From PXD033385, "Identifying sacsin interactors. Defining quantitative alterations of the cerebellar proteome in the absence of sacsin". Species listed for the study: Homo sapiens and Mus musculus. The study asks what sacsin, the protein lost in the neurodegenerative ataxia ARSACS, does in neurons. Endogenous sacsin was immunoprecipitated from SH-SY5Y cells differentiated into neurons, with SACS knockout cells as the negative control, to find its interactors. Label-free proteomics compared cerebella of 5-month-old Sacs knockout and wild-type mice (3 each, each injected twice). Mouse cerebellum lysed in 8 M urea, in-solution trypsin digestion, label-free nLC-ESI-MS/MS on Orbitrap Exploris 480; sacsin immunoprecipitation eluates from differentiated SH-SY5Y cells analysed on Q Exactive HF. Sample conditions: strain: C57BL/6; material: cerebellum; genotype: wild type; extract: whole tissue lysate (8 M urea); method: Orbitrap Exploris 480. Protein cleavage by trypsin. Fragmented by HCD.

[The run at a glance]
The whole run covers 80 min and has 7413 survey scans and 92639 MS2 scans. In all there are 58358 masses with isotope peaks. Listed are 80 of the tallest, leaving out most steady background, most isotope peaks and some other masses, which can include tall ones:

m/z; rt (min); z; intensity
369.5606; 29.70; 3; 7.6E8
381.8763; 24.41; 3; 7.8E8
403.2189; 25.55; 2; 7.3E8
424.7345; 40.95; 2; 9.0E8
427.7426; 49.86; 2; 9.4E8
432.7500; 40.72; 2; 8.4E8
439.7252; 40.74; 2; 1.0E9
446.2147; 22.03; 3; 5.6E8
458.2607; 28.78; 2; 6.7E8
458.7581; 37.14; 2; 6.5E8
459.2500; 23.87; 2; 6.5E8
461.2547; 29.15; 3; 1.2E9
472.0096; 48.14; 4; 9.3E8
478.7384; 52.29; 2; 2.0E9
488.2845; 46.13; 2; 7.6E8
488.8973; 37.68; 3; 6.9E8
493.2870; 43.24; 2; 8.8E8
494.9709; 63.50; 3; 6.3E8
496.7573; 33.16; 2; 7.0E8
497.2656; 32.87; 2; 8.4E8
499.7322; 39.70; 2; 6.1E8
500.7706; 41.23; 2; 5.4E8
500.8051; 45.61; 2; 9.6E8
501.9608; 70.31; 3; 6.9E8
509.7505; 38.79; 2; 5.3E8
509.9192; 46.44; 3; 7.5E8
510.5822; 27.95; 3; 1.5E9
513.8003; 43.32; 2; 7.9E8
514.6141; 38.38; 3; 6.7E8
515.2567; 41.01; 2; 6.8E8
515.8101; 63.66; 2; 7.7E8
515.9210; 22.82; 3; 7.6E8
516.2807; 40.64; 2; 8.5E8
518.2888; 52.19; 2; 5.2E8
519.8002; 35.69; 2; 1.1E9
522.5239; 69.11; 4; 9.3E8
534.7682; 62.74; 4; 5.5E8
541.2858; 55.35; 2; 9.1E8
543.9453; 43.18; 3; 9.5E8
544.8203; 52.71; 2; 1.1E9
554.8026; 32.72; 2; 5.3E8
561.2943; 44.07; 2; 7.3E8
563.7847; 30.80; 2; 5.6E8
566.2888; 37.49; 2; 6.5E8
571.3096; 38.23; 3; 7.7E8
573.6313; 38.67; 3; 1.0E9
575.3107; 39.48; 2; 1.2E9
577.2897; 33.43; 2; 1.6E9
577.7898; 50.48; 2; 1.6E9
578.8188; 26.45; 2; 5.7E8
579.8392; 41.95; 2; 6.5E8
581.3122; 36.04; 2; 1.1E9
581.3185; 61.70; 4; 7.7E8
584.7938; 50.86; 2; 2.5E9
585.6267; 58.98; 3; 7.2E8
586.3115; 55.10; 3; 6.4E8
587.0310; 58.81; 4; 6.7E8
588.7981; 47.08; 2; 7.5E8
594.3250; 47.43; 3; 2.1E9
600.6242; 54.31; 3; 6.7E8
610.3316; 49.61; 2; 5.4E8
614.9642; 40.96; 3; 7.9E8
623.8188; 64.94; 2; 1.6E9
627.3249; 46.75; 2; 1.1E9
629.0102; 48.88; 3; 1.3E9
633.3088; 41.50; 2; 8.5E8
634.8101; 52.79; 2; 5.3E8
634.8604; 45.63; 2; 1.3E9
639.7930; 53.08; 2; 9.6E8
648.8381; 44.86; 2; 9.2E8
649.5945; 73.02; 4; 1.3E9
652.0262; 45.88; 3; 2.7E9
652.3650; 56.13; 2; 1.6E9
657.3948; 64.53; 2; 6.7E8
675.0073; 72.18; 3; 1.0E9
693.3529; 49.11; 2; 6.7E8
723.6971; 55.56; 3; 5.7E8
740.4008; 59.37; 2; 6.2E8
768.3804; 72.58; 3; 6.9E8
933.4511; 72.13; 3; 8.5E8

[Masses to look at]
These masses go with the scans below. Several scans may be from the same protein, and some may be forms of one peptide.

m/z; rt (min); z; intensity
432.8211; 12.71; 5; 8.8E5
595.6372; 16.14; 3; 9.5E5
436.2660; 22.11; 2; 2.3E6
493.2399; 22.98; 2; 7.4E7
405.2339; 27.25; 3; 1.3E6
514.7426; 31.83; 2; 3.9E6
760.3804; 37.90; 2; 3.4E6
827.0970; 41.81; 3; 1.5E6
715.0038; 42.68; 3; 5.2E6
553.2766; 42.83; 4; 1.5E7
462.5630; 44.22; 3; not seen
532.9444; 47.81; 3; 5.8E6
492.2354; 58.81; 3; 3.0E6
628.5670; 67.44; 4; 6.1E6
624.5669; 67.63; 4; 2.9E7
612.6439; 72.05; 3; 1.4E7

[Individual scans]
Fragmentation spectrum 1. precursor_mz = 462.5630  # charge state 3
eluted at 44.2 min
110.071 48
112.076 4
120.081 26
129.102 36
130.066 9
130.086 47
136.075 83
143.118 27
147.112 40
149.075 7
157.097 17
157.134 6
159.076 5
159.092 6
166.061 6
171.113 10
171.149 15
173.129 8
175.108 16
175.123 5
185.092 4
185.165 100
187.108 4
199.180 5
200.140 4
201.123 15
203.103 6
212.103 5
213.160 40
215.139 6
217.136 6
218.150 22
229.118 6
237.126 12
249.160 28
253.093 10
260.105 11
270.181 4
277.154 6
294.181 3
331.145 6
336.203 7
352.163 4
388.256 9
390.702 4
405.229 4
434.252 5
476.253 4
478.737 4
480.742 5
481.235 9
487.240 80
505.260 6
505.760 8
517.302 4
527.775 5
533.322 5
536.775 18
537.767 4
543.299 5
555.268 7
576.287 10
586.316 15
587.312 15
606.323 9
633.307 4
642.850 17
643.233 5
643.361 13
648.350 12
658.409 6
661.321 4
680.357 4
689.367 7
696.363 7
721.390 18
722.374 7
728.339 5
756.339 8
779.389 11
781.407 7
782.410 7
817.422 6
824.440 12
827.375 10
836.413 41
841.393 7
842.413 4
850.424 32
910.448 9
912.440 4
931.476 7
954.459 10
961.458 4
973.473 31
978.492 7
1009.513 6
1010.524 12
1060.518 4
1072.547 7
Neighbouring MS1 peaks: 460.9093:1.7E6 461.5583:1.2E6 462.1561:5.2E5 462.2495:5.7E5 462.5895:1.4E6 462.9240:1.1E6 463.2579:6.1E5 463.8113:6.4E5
Candidates:
- YIMQAMDVMRK	99%
Protein: Phosphatidylinositol 3,4,5-trisphosphate-dependent Rac exchanger 2 protein (Prex2, Q3LAC4)
Peak annotations:
- y1-H2O, 129.102
- y1-NH3, 130.086
- immonium Y, 136.075
- y1, 147.112
- a2, 249.160
- b2, 277.154
- int MQA, 331.145
- y3, 434.252
- y8-H2O²⁺, 480.742
- y8-NH3²⁺, 481.235
- y4, 533.322
- y9²⁺, 555.268
- y5, 648.350
- y6, 779.389
- y7, 850.424
- y8-NH3, 961.458
- y8, 978.492

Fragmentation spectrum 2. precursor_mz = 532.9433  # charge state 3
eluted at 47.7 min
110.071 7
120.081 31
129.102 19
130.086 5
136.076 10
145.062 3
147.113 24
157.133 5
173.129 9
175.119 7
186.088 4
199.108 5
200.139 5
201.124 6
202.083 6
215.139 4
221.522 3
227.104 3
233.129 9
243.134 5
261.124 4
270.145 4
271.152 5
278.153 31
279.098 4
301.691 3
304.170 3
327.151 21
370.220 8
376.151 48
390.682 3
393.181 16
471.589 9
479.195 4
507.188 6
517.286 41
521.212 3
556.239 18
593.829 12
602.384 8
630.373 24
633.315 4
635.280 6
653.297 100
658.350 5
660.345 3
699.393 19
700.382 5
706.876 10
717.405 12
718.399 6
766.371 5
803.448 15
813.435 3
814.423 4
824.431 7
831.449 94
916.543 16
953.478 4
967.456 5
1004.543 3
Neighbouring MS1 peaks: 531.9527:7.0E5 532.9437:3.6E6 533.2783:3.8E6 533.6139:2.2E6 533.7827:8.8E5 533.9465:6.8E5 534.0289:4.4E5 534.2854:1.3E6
Candidates:
- NRVFISNIPYDMK	99%
Protein: Myelin expression factor 2 (Myef2, Q8C854)
Peak annotations:
- immonium F, 120.081
- y1-H2O, 129.102
- y1-NH3, 130.086
- immonium Y, 136.076
- y1, 147.113
- int IS-CO, 173.129
- int IS, 201.124
- int SN, 202.083
- y2-NH3, 261.124
- b2, 271.152
- y2, 278.153
- int YD, 279.098
- y5²⁺, 327.151
- b3, 370.220
- y3-NH3, 376.151
- y3, 393.181
- int PYDM, 507.188
- b4, 517.286
- y4, 556.239
- b5, 630.373
- y5-H2O, 635.280
- y5, 653.297
- b11²⁺, 660.345
- b6-H2O, 699.393
- b6-NH3, 700.382
- b6, 717.405
- a7, 803.448
- b7-H2O, 813.435
- b7-NH3, 814.423
- b7, 831.449
- y8, 967.456

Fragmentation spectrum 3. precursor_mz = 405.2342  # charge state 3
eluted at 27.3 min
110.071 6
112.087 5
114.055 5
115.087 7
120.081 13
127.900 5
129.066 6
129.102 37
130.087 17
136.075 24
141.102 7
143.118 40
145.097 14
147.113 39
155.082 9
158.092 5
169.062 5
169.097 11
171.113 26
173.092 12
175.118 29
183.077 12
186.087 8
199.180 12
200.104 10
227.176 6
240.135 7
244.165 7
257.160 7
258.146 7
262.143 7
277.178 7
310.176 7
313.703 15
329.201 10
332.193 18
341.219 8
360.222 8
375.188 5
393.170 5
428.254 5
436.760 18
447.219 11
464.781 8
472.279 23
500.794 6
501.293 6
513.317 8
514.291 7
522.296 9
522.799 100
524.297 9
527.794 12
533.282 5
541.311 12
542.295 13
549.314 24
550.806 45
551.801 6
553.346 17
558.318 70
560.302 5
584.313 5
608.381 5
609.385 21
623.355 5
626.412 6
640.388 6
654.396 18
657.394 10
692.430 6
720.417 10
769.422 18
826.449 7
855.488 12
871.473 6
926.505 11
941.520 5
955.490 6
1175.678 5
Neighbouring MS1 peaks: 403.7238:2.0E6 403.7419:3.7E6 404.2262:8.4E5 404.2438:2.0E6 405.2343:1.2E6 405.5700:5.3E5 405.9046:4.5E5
Candidates:
- LGDRVLLDGQK	99%
Protein: CAP-Gly domain-containing linker protein 3 (Clip3, B9EHT4)
Peak annotations:
- immonium R-NH3, 112.087
- y1-H2O, 129.102
- y1-NH3, 130.087
- a2, 143.118
- y1, 147.113
- b2, 171.113
- y2-H2O, 257.160
- a3, 258.146
- y3, 332.193
- y4, 447.219
- y8²⁺, 464.781
- a5, 513.317
- y9²⁺, 522.296
- b5, 541.311
- y5-H2O, 542.295
- y10²⁺, 550.806
- y5, 560.302
- b6, 654.396

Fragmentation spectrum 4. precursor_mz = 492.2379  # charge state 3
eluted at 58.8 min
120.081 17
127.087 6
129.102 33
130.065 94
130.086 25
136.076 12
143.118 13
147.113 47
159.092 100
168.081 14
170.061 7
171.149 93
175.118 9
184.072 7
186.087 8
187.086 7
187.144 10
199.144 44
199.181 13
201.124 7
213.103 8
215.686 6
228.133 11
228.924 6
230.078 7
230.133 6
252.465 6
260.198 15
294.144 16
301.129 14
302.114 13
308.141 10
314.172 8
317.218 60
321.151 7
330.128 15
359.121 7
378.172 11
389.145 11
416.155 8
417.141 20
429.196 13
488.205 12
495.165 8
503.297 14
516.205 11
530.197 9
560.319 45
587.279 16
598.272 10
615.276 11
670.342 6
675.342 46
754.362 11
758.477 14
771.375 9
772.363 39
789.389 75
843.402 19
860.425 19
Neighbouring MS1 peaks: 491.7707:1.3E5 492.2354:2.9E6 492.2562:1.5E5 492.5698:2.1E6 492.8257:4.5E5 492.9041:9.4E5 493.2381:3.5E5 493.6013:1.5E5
Candidates:
- VVDDWANDGWGLK	99%
Protein: Calnexin (Canx, P35564)
Peak annotations:
- y1-H2O, 129.102
- y1-NH3, 130.086
- y1, 147.113
- immonium W, 159.092
- a2, 171.149
- int AN, 186.087
- b2, 199.144
- int ND, 230.078
- y2, 260.198
- int GWG, 301.129
- int DW, 302.114
- b3, 314.172
- y3, 317.218
- int VDD, 330.128
- int DGWG, 416.155
- int DDW, 417.141
- b4, 429.196
- y4, 503.297
- int VDDW, 516.205
- y5, 560.319
- a5, 587.279
- b5, 615.276
- y6, 675.342
- y7-H2O, 771.375
- y7-NH3, 772.363
- y7, 789.389
- y8-NH3, 843.402
- y8, 860.425

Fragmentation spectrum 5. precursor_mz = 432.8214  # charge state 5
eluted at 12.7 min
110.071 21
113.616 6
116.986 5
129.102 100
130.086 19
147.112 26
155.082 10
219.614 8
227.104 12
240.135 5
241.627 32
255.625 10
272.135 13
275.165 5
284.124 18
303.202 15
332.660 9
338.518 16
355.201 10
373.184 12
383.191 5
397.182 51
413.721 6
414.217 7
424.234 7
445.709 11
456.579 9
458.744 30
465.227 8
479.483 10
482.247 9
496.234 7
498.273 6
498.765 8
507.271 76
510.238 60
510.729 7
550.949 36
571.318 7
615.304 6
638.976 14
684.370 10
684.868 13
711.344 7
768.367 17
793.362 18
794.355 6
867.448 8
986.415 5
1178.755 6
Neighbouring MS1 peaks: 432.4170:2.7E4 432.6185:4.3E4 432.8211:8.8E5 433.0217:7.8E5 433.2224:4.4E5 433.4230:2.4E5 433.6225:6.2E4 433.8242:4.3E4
Candidates:
- RDTHPGEPEKPPRSSAN(deam)GVK	95%
Protein: Myelin expression factor 2 (Myef2, Q8C854)
Peak annotations:
- immonium H, 110.071
- y1-H2O, 129.102
- y1-NH3, 130.086
- y1, 147.112
- int PG, 155.082
- int EP, 227.104
- b4²⁺, 255.625
- b2, 272.135
- int PGE, 284.124
- y3, 303.202
- b6²⁺, 332.660
- y10³⁺, 338.518
- b3, 373.184
- b10³⁺, 383.191
- b7²⁺, 397.182
- y12³⁺, 424.234
- b8²⁺, 445.709
- y13³⁺, 456.579
- y9²⁺, 458.744
- a4, 482.247
- y10-H2O²⁺, 498.273
- y10-NH3²⁺, 498.765
- y10²⁺, 507.271
- b4, 510.238
- y16³⁺, 550.949
- y11²⁺, 571.318
- b18³⁺, 638.976
- y13²⁺, 684.370
- y13²⁺+i, 684.868
- b7, 793.362

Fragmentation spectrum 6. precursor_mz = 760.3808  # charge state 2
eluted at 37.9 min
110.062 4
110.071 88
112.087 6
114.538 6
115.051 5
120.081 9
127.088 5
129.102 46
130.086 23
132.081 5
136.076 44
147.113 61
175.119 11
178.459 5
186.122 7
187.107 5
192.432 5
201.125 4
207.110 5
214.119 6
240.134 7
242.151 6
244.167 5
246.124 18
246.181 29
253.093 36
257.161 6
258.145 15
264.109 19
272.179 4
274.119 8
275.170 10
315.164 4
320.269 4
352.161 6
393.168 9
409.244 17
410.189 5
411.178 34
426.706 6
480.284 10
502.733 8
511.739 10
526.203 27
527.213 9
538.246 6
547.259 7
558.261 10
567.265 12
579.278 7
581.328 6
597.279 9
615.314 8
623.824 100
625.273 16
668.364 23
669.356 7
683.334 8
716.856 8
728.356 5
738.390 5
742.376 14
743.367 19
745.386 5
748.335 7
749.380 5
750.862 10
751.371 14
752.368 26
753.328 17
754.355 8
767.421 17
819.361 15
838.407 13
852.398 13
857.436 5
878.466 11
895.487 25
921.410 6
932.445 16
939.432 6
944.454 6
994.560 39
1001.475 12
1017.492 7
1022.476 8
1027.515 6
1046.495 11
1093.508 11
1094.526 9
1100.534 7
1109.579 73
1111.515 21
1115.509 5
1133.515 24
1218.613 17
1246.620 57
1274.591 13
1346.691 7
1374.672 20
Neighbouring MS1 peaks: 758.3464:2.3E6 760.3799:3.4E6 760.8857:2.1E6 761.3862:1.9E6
Candidates:
- SWHDVQVSTAYVK	99%
Protein: Tumor protein D54 (Tpd52l2, Q9CYZ2)
Peak annotations:
- immonium H, 110.071
- y1-H2O, 129.102
- y1-NH3, 130.086
- immonium Y, 136.076
- y1, 147.113
- int VS, 187.107
- a2, 246.124
- y2, 246.181
- int HD, 253.093
- b2, 274.119
- int QVS, 315.164
- int HDV, 352.161
- b3-H2O, 393.168
- y3, 409.244
- b3, 411.178
- b7²⁺, 426.706
- y4, 480.284
- b9-H2O²⁺, 511.739
- b4, 526.203
- b10-H2O²⁺, 547.259
- y5, 581.328
- a5, 597.279
- y11-NH3²⁺, 615.314
- y11²⁺, 623.824
- b5, 625.273
- y6, 668.364
- y12²⁺, 716.856
- parent-H2O²⁺, 751.371
- b6, 753.328
- y7, 767.421
- b7, 852.398
- y8-NH3, 878.466
- y8, 895.487
- b8-H2O, 921.410
- b8, 939.432
- y9, 994.560
- b9-H2O, 1022.476
- b10-H2O, 1093.508
- y10, 1109.579
- b10, 1111.515
- b11, 1274.591

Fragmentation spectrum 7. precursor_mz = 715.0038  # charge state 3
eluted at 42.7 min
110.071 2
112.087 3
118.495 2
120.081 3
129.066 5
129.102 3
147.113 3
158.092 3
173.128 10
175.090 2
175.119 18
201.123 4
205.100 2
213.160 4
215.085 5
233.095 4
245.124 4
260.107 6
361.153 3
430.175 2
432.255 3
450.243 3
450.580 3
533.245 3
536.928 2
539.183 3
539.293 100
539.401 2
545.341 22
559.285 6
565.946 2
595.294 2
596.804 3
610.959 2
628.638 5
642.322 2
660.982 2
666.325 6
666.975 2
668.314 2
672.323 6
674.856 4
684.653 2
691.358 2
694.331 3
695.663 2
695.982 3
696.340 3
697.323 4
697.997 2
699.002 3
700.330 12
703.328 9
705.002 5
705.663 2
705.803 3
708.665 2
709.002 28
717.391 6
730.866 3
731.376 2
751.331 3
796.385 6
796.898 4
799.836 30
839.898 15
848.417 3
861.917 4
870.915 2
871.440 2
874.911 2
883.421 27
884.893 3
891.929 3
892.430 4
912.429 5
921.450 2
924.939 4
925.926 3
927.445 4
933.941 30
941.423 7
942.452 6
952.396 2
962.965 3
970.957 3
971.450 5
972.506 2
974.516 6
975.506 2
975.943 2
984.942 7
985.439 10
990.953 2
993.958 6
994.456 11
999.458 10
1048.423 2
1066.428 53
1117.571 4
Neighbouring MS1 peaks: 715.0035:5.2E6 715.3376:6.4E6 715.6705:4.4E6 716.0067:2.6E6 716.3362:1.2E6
Candidates:
- GAMTSSMERDFGRGDIGLSR	99%
Protein: Myelin expression factor 2 (Myef2, Q8C854)
Peak annotations:
- immonium R-NH3, 112.087
- immonium F, 120.081
- b2, 129.066
- y1-NH3, 158.092
- int LS-CO, 173.128
- y1, 175.119
- int LS, 201.123
- int MT-CO, 205.100
- int MT-H2O, 215.085
- int MT, 233.095
- y2-NH3, 245.124
- b3, 260.107
- b4, 361.153
- b5-H2O, 430.175
- y4, 432.255
- y10²⁺, 539.293
- y5, 545.341
- y11²⁺, 596.804
- y17³⁺, 628.638
- y18³⁺, 672.323
- y12²⁺, 674.856
- parent-H2O³⁺, 709.002
- y7, 717.391
- y13-NH3²⁺, 730.866
- y14-NH3²⁺, 796.385
- b15²⁺, 799.836
- y15-NH3²⁺, 839.898
- y15²⁺, 848.417
- y16-NH3²⁺, 883.421
- b17²⁺, 884.893
- y16²⁺, 891.929
- y16²⁺+i, 892.430
- y17-NH3²⁺, 933.941
- b18²⁺, 941.423
- y17²⁺, 942.452
- b19-H2O²⁺, 975.943
- b19²⁺, 984.942
- b19²⁺+i, 985.439
- y18-NH3²⁺, 999.458
- b10-H2O, 1048.423
- b10, 1066.428

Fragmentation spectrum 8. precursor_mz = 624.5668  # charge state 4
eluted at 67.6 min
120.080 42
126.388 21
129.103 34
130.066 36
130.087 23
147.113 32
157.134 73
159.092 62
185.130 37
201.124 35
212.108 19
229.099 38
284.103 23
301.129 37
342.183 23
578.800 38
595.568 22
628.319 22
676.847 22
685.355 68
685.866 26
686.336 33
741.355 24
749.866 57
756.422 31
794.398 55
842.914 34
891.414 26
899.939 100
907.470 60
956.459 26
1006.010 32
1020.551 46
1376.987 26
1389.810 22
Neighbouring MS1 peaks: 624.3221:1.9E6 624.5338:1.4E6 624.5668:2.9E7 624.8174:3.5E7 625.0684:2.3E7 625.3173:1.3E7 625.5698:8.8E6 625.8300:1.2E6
Candidates:
- AIWNVINWENVTERYTAC(cam)KK	99%
Protein: Superoxide dismutase [Mn], mitochondrial (Sod2, P09671)
Peak annotations:
- y1-H2O, 129.103
- y1-NH3, 130.087
- y1, 147.113
- a2, 157.134
- immonium W, 159.092
- b2, 185.130
- int VT, 201.124
- int WN, 301.129
- y9²⁺, 578.800
- y10²⁺, 628.319
- y11-NH3²⁺, 676.847
- y11²⁺, 685.355
- y12-NH3²⁺, 741.355
- y12²⁺, 749.866
- y13²⁺, 842.914
- y14-NH3²⁺, 891.414
- y14²⁺, 899.939
- y15²⁺, 956.459
- y16²⁺, 1006.010

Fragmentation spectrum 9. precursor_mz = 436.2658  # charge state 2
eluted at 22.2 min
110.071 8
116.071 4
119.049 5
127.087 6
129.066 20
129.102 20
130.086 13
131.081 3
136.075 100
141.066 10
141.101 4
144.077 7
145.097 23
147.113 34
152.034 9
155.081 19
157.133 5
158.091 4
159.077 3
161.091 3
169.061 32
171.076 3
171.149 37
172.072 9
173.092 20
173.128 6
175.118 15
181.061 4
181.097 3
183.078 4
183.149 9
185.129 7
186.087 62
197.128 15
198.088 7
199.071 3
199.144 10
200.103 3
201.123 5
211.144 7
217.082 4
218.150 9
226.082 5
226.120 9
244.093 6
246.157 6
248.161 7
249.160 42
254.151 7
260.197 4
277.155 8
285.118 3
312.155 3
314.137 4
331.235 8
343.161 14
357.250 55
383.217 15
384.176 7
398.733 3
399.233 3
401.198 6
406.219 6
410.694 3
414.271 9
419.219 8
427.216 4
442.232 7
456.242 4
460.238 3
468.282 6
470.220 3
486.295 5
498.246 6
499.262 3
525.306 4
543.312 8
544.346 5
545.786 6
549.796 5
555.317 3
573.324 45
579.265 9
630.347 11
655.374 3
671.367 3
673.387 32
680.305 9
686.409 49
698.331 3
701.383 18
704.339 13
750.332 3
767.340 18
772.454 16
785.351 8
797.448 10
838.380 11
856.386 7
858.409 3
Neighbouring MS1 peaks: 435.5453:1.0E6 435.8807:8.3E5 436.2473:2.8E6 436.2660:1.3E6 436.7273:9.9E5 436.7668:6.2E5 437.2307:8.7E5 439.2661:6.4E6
Candidates:
- VVENVIAK	99%
Protein: Phosphatidylinositol 3,4,5-trisphosphate-dependent Rac exchanger 2 protein (Prex2, Q3LAC4)
Peak annotations:
- y1-H2O, 129.102
- y1-NH3, 130.086
- y1, 147.113
- a2, 171.149
- b2, 199.144
- y2-NH3, 201.123
- y2, 218.150
- y3, 331.235
- b4, 442.232
- y5, 544.346
- y6-H2O, 655.374
- y6, 673.387
- y7, 772.454
Probable second peptide in the scan: GQISEPLK (2+, m/z 436.25): b2 186.087, y2 260.197, y3 357.250, y4 486.295, y5 573.324, y6 686.409

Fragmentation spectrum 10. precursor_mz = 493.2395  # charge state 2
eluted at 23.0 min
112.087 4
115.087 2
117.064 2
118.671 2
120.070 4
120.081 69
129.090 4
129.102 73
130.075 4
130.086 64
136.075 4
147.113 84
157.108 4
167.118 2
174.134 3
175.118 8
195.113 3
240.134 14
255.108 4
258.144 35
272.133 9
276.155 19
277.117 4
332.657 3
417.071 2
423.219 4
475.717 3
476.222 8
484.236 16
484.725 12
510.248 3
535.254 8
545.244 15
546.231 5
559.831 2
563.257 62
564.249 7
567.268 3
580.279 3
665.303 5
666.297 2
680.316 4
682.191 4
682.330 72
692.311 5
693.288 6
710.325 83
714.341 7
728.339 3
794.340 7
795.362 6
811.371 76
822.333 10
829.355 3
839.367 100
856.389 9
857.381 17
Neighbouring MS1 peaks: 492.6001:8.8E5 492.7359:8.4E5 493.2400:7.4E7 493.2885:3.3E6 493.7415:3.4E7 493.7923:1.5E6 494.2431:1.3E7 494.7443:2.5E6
Candidates:
- RDFGSFEK	99%
Protein: Superoxide dismutase [Mn], mitochondrial (Sod2, P09671)
Peak annotations:
- immonium R-NH3, 112.087
- immonium F, 120.081
- y1-H2O, 129.102
- y1-NH3, 130.086
- y1, 147.113
- b2-NH3, 255.108
- y2-H2O, 258.144
- b2, 272.133
- y2, 276.155
- int FE, 277.117
- y3, 423.219
- b4, 476.222
- parent-H2O²⁺, 484.236
- parent-NH3²⁺, 484.725
- y4, 510.248
- b5-H2O, 545.244
- b5-NH3, 546.231
- b5, 563.257
- y5, 567.268
- a6, 682.330
- b6-H2O, 692.311
- b6-NH3, 693.288
- b6, 710.325
- y6, 714.341
- y7-H2O, 811.371
- b7-NH3, 822.333
- y7, 829.355
- b7, 839.367

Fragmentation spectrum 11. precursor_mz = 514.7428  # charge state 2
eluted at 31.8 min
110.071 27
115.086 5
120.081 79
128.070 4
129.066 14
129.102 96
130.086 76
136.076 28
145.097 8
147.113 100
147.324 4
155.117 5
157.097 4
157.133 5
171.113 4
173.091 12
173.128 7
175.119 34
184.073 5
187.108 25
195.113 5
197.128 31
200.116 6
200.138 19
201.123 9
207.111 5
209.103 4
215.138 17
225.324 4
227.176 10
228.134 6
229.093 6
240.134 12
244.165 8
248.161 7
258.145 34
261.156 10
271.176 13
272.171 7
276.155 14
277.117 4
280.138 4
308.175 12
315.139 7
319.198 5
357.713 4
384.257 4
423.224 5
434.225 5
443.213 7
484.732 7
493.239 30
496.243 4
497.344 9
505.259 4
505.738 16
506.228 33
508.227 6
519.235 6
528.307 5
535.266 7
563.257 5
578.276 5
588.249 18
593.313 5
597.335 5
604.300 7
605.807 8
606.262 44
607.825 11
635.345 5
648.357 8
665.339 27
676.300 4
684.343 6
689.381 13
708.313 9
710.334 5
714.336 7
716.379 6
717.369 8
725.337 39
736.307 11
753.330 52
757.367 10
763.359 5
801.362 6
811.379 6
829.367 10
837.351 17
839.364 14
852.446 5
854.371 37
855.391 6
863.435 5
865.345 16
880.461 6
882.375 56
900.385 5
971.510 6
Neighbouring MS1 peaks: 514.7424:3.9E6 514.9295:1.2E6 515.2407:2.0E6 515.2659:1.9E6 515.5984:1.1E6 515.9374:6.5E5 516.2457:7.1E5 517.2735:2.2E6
Relative to scan 10, the neutral mass is about 43.01 Da heavier. The peaks in common include scan 10's y1, y2, y3, y6 and y7. Moved by the same mass: that scan's b2 to 315.139, b4 to 519.235, b5 to 606.262, b6 to 753.330, b7 to 882.375.
Candidates:
- (carb)-RDFGSFEK	90%
Protein: Superoxide dismutase [Mn], mitochondrial (Sod2, P09671)
Peak annotations:
- immonium F, 120.081
- y1-H2O, 129.102
- y1-NH3, 130.086
- y1, 147.113
- b1, 200.116
- y2-H2O, 258.145
- y2, 276.155
- int FE, 277.117
- b2, 315.139
- y3, 423.224
- parent-H2O²⁺, 505.738
- parent-NH3²⁺, 506.228
- b4, 519.235
- b5-H2O, 588.249
- b5, 606.262
- y6, 714.336
- a6, 725.337
- b6-NH3, 736.307
- b6, 753.330
- y7, 829.367
- b7-NH3, 865.345
- b7, 882.375

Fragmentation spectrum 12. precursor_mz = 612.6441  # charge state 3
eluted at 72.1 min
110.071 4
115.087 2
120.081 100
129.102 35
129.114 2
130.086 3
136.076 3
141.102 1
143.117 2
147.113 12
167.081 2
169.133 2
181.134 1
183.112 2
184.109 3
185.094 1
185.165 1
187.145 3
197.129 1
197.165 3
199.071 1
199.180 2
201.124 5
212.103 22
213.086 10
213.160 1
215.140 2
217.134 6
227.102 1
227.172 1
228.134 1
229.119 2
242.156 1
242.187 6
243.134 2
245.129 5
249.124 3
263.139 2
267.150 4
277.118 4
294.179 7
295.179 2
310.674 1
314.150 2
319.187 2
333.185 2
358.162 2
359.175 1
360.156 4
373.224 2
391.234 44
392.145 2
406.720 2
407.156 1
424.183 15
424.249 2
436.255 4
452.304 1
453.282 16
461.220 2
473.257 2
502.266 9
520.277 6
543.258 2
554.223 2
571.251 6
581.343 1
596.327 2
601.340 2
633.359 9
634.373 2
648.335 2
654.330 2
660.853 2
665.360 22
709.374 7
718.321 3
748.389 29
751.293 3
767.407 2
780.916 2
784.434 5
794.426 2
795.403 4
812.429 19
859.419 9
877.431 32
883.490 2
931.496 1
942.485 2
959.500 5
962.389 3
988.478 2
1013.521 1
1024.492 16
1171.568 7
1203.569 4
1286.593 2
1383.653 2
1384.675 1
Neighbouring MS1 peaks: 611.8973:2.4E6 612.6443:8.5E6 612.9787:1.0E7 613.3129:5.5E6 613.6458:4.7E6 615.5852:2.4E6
Candidates:
- KIPNPDFFEDLEPFK	99%
Protein: Calnexin (Canx, P35564)
Peak annotations:
- immonium F, 120.081
- y1-H2O, 129.102
- y1-NH3, 130.086
- y1, 147.113
- int PN-CO, 184.109
- int PD-CO, 185.094
- int DL-CO, 201.124
- int PN, 212.103
- int PD, 213.086
- int LE-CO, 215.140
- int PF-CO, 217.134
- int EP, 227.102
- int DL, 229.119
- b2, 242.187
- int LE, 243.134
- int PF, 245.129
- int FE-CO, 249.124
- int FE, 277.118
- y2, 294.179
- b6²⁺, 333.185
- int EDL, 358.162
- int PDF, 360.156
- y3-H2O, 373.224
- y3, 391.234
- int FED, 392.145
- b7²⁺, 406.720
- int PNPD, 424.183
- b4-NH3, 436.255
- b4, 453.282
- y4-H2O, 502.266
- y4, 520.277
- int PNPDF, 571.251
- y5, 633.359
- b6-NH3, 648.335
- b6, 665.360
- int PNPDFF, 718.321
- y6, 748.389
- int PDFFED, 751.293
- a7, 784.434
- b7-H2O, 794.426
- b7-NH3, 795.403
- b7, 812.429
- y7-H2O, 859.419
- y7, 877.431
- b8, 959.500
- y8, 1024.492
- y9, 1171.568
- b10, 1203.569
- y10, 1286.593
- y11, 1383.653

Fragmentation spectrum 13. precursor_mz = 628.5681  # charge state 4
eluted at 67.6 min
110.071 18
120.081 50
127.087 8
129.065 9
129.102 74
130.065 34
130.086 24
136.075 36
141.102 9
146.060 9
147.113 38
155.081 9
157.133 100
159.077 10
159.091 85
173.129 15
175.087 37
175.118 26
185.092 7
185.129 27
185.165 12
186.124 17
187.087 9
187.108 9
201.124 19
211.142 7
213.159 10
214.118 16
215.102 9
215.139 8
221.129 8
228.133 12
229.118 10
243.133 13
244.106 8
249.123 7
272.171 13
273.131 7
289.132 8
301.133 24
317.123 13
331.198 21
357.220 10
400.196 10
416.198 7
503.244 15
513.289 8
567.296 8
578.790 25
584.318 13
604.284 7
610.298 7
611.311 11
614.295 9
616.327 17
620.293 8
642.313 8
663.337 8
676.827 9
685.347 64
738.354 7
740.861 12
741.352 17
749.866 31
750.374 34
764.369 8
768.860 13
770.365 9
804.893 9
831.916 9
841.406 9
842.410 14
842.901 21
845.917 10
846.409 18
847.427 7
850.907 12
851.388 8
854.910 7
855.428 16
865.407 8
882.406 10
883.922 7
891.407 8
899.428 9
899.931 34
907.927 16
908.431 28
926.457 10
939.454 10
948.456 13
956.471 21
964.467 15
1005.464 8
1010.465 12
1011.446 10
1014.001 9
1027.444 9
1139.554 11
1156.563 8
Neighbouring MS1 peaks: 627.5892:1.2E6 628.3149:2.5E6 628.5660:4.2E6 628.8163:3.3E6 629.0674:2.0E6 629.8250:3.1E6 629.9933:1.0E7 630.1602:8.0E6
Candidates:
- AIWNVINW(ox)ENVTERYTAC(cam)KK	40%
- another sequence or form	60%
Protein: Superoxide dismutase [Mn], mitochondrial (Sod2, P09671), if the peptide is right
Peak annotations:
- y1-H2O, 129.102
- y1-NH3, 130.086
- immonium Y, 136.075
- y1, 147.113
- a2, 157.133
- immonium W, 159.091
- b2, 185.129
- int WNV, 400.196
- b5-NH3, 567.296
- y9²⁺, 578.790
- b5, 584.318
- y11-NH3²⁺, 676.827
- y11²⁺, 685.347
- y12-H2O²⁺, 740.861
- y12-NH3²⁺, 741.352
- y12²⁺, 749.866
- y12²⁺+i, 750.374
- y13²⁺, 850.907
- y14²⁺, 907.927
- y14²⁺+i, 908.431
- y15²⁺, 964.467
- y16²⁺, 1014.001
- y9-NH3, 1139.554
- y9, 1156.563

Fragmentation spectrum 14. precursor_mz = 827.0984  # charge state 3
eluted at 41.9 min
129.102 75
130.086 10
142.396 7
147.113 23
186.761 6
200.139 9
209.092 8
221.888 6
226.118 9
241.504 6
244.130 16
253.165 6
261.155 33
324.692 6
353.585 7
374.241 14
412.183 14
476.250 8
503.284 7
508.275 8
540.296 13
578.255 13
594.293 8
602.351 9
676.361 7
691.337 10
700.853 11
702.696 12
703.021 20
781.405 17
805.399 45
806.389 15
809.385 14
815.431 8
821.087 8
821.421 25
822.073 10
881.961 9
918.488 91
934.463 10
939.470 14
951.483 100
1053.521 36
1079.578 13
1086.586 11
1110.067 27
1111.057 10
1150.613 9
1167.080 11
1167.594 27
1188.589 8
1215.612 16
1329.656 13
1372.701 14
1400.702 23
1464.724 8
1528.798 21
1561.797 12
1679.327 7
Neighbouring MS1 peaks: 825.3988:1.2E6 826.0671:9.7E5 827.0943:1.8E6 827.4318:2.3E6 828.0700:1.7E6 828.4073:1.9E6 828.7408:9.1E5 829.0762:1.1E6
Candidates:
- LRC(cam)VFELPAENAKPHDVEINK	99%
Protein: Vesicle-associated membrane protein-associated protein B (Vapb, Q9QY76)
Peak annotations:
- y1-H2O, 129.102
- y1-NH3, 130.086
- y1, 147.113
- int AK, 200.139
- y2-NH3, 244.130
- b2-NH3, 253.165
- y2, 261.155
- y3, 374.241
- int PAEN, 412.183
- y8²⁺, 476.250
- y4, 503.284
- b8²⁺, 508.275
- y9²⁺, 540.296
- int PHDVE, 578.255
- y5, 602.351
- b5, 676.361
- int PHDVEI, 691.337
- b12²⁺, 700.853
- y14²⁺, 781.405
- b6, 805.399
- parent-H2O³⁺, 821.087
- parent-NH3³⁺, 821.421
- b15²⁺, 881.961
- b7, 918.488
- y8-NH3, 934.463
- b16²⁺, 939.470
- y8, 951.483
- b18²⁺, 1053.521
- y9, 1079.578
- b9, 1086.586
- b19²⁺, 1110.067
- y10, 1150.613
- b20²⁺, 1167.080
- b10, 1215.612
- b11, 1329.656
- a12, 1372.701
- b12, 1400.702
- y13, 1464.724
- b13, 1528.798
- y14, 1561.797

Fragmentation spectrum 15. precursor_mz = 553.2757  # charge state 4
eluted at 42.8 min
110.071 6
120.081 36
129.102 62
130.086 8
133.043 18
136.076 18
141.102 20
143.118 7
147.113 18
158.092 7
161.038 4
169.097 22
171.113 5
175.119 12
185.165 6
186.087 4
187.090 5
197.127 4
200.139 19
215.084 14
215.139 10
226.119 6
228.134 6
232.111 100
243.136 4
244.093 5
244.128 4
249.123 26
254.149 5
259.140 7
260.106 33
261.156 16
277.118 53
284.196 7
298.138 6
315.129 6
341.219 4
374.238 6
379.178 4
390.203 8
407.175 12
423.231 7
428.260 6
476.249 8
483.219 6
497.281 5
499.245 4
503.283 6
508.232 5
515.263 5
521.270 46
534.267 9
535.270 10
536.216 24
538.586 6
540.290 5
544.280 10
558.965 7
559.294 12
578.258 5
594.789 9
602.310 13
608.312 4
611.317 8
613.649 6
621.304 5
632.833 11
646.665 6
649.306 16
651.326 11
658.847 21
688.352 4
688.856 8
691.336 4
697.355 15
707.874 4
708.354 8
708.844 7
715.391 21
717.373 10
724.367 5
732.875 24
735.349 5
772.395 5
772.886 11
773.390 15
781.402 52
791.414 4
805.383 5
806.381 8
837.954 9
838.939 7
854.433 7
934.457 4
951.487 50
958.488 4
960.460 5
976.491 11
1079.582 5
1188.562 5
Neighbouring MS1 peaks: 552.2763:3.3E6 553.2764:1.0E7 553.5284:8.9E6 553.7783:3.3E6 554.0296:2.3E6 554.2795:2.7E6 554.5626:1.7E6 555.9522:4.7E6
Relative to scan 14, this peptide measures about 269.20 Da lighter. Recurring here: that scan's y2, y3, y4, y8, y8²⁺, y9, y9²⁺ and y14²⁺.
Candidates:
- C(cam)VFELPAENAKPHDVEINK	99%
Protein: Vesicle-associated membrane protein-associated protein B (Vapb, Q9QY76)
Peak annotations:
- immonium H, 110.071
- immonium F, 120.081
- y1-H2O, 129.102
- y1-NH3, 130.086
- a1, 133.043
- int PA-CO, 141.102
- y1, 147.113
- int NA-CO, 158.092
- int PA, 169.097
- int NA, 186.087
- int AK, 200.139
- int IN, 228.134
- a2, 232.111
- y4-H2O²⁺, 243.136
- int EN, 244.093
- y2-NH3, 244.128
- int FE-CO, 249.123
- b2, 260.106
- y2, 261.156
- int FE, 277.118
- int PAE, 298.138
- int AEN, 315.129
- y3, 374.238
- a3, 379.178
- int FEL, 390.203
- b3, 407.175
- y8²⁺, 476.249
- int PAENA, 483.219
- y4, 503.283
- y14³⁺, 521.270
- b4, 536.216
- y9²⁺, 540.290
- y15³⁺, 558.965
- y15³⁺+i, 559.294
- int PHDVE, 578.258
- int PAENAK, 611.317
- b11-H2O²⁺, 621.304
- y11²⁺, 632.833
- b5, 649.306
- y12-H2O²⁺, 688.352
- int PHDVEI, 691.336
- y12²⁺, 697.355
- y6, 717.373
- y13-NH3²⁺, 724.367
- y13²⁺, 732.875
- y14-H2O²⁺, 772.395
- y14-NH3²⁺, 772.886
- y14-NH3²⁺+i, 773.390
- y14²⁺, 781.402
- y7, 854.433
- y8-NH3, 934.457
- y8, 951.487
- y9, 1079.582

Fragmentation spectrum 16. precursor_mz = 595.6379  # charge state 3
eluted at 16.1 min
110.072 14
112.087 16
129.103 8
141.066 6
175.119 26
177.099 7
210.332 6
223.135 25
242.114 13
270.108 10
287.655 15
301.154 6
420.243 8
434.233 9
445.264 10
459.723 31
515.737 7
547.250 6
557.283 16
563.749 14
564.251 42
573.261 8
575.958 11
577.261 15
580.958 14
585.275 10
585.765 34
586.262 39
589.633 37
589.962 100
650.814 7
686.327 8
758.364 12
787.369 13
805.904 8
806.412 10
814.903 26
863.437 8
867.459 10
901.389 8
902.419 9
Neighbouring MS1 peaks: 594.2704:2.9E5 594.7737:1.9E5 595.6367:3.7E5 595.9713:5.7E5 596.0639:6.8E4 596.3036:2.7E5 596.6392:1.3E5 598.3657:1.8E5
Candidates:
- RLQSIGT(-h2o)ENTEENRR	60%
- RLQSIGTE(-h2o)NTEENRR	25%
- another sequence or form	15%
Protein: Fructose-bisphosphate aldolase A (Aldoa, P05064)
Peak annotations for the first candidate:
- immonium R-NH3, 112.087
- int GT(-h2o), 141.066
- y1, 175.119
- y3²⁺, 223.135
- int GT(-h2o)E, 270.108
- y4²⁺, 287.655
- b8²⁺, 434.233
- y3, 445.264
- y7²⁺, 459.723
- y8-NH3²⁺, 515.737
- y4-NH3, 557.283
- y10-H2O²⁺, 585.275
- y10-NH3²⁺, 585.765
- y10-NH3²⁺+i, 586.262
- parent-H2O³⁺, 589.633
- parent-NH3³⁺, 589.962
- y11²⁺, 650.814
- y5-NH3, 686.327
- y13²⁺, 758.364
- y6-NH3, 787.369
- b14²⁺, 805.904
- b14²⁺+i, 806.412
- y14²⁺, 814.903
- b8, 867.459

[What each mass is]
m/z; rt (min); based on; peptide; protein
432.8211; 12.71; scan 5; RDTHPGEPEKPPRSSAN(deam)GVK; Myef2
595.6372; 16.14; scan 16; RLQSIGT(-h2o)ENTEENRR (site uncertain); Aldoa
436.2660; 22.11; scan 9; VVENVIAK; Prex2
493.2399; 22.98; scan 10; RDFGSFEK; Sod2
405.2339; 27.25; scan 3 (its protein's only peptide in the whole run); LGDRVLLDGQK; Clip3 (rests on one peptide)
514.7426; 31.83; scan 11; (carb)-RDFGSFEK; Sod2
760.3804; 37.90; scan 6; SWHDVQVSTAYVK; Tpd52l2
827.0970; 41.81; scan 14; LRC(cam)VFELPAENAKPHDVEINK; Vapb
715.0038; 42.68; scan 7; GAMTSSMERDFGRGDIGLSR; Myef2
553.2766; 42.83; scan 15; C(cam)VFELPAENAKPHDVEINK; Vapb
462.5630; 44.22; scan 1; YIMQAMDVMRK; Prex2
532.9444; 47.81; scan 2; NRVFISNIPYDMK; Myef2
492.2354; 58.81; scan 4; VVDDWANDGWGLK; Canx
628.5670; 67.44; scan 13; AIWNVINW(ox)ENVTERYTAC(cam)KK (only a guess); Sod2, if the peptide is right
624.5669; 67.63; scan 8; AIWNVINWENVTERYTAC(cam)KK; Sod2
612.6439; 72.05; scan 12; KIPNPDFFEDLEPFK; Canx

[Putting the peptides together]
- Scans 1 and 9: 2 peptides of Phosphatidylinositol 3,4,5-trisphosphate-dependent Rac exchanger 2 protein (Prex2, Q3LAC4). These scans cover residues 577-584 and 1550-1560 of its 1598 residues.
- Scans 2, 5 and 7: 3 peptides of Myelin expression factor 2 (Myef2, Q8C854). These scans cover residues 25-44, 91-103 and 398-417 of its 591 residues.
- Scans 4 and 12: 2 peptides of Calnexin (Canx, P35564). These scans cover residues 402-416 and 447-459 of its 591 residues.
- Scans 8, 10 and 11: 2 peptides of Superoxide dismutase [Mn], mitochondrial (Sod2, P09671). These scans cover residues 123-130 and 203-222 of its 222 residues. Scan 13 may belong here too.
- Scans 14 and 15: 2 peptides of Vesicle-associated membrane protein-associated protein B (Vapb, Q9QY76). These scans cover residues 119-139 of its 243 residues.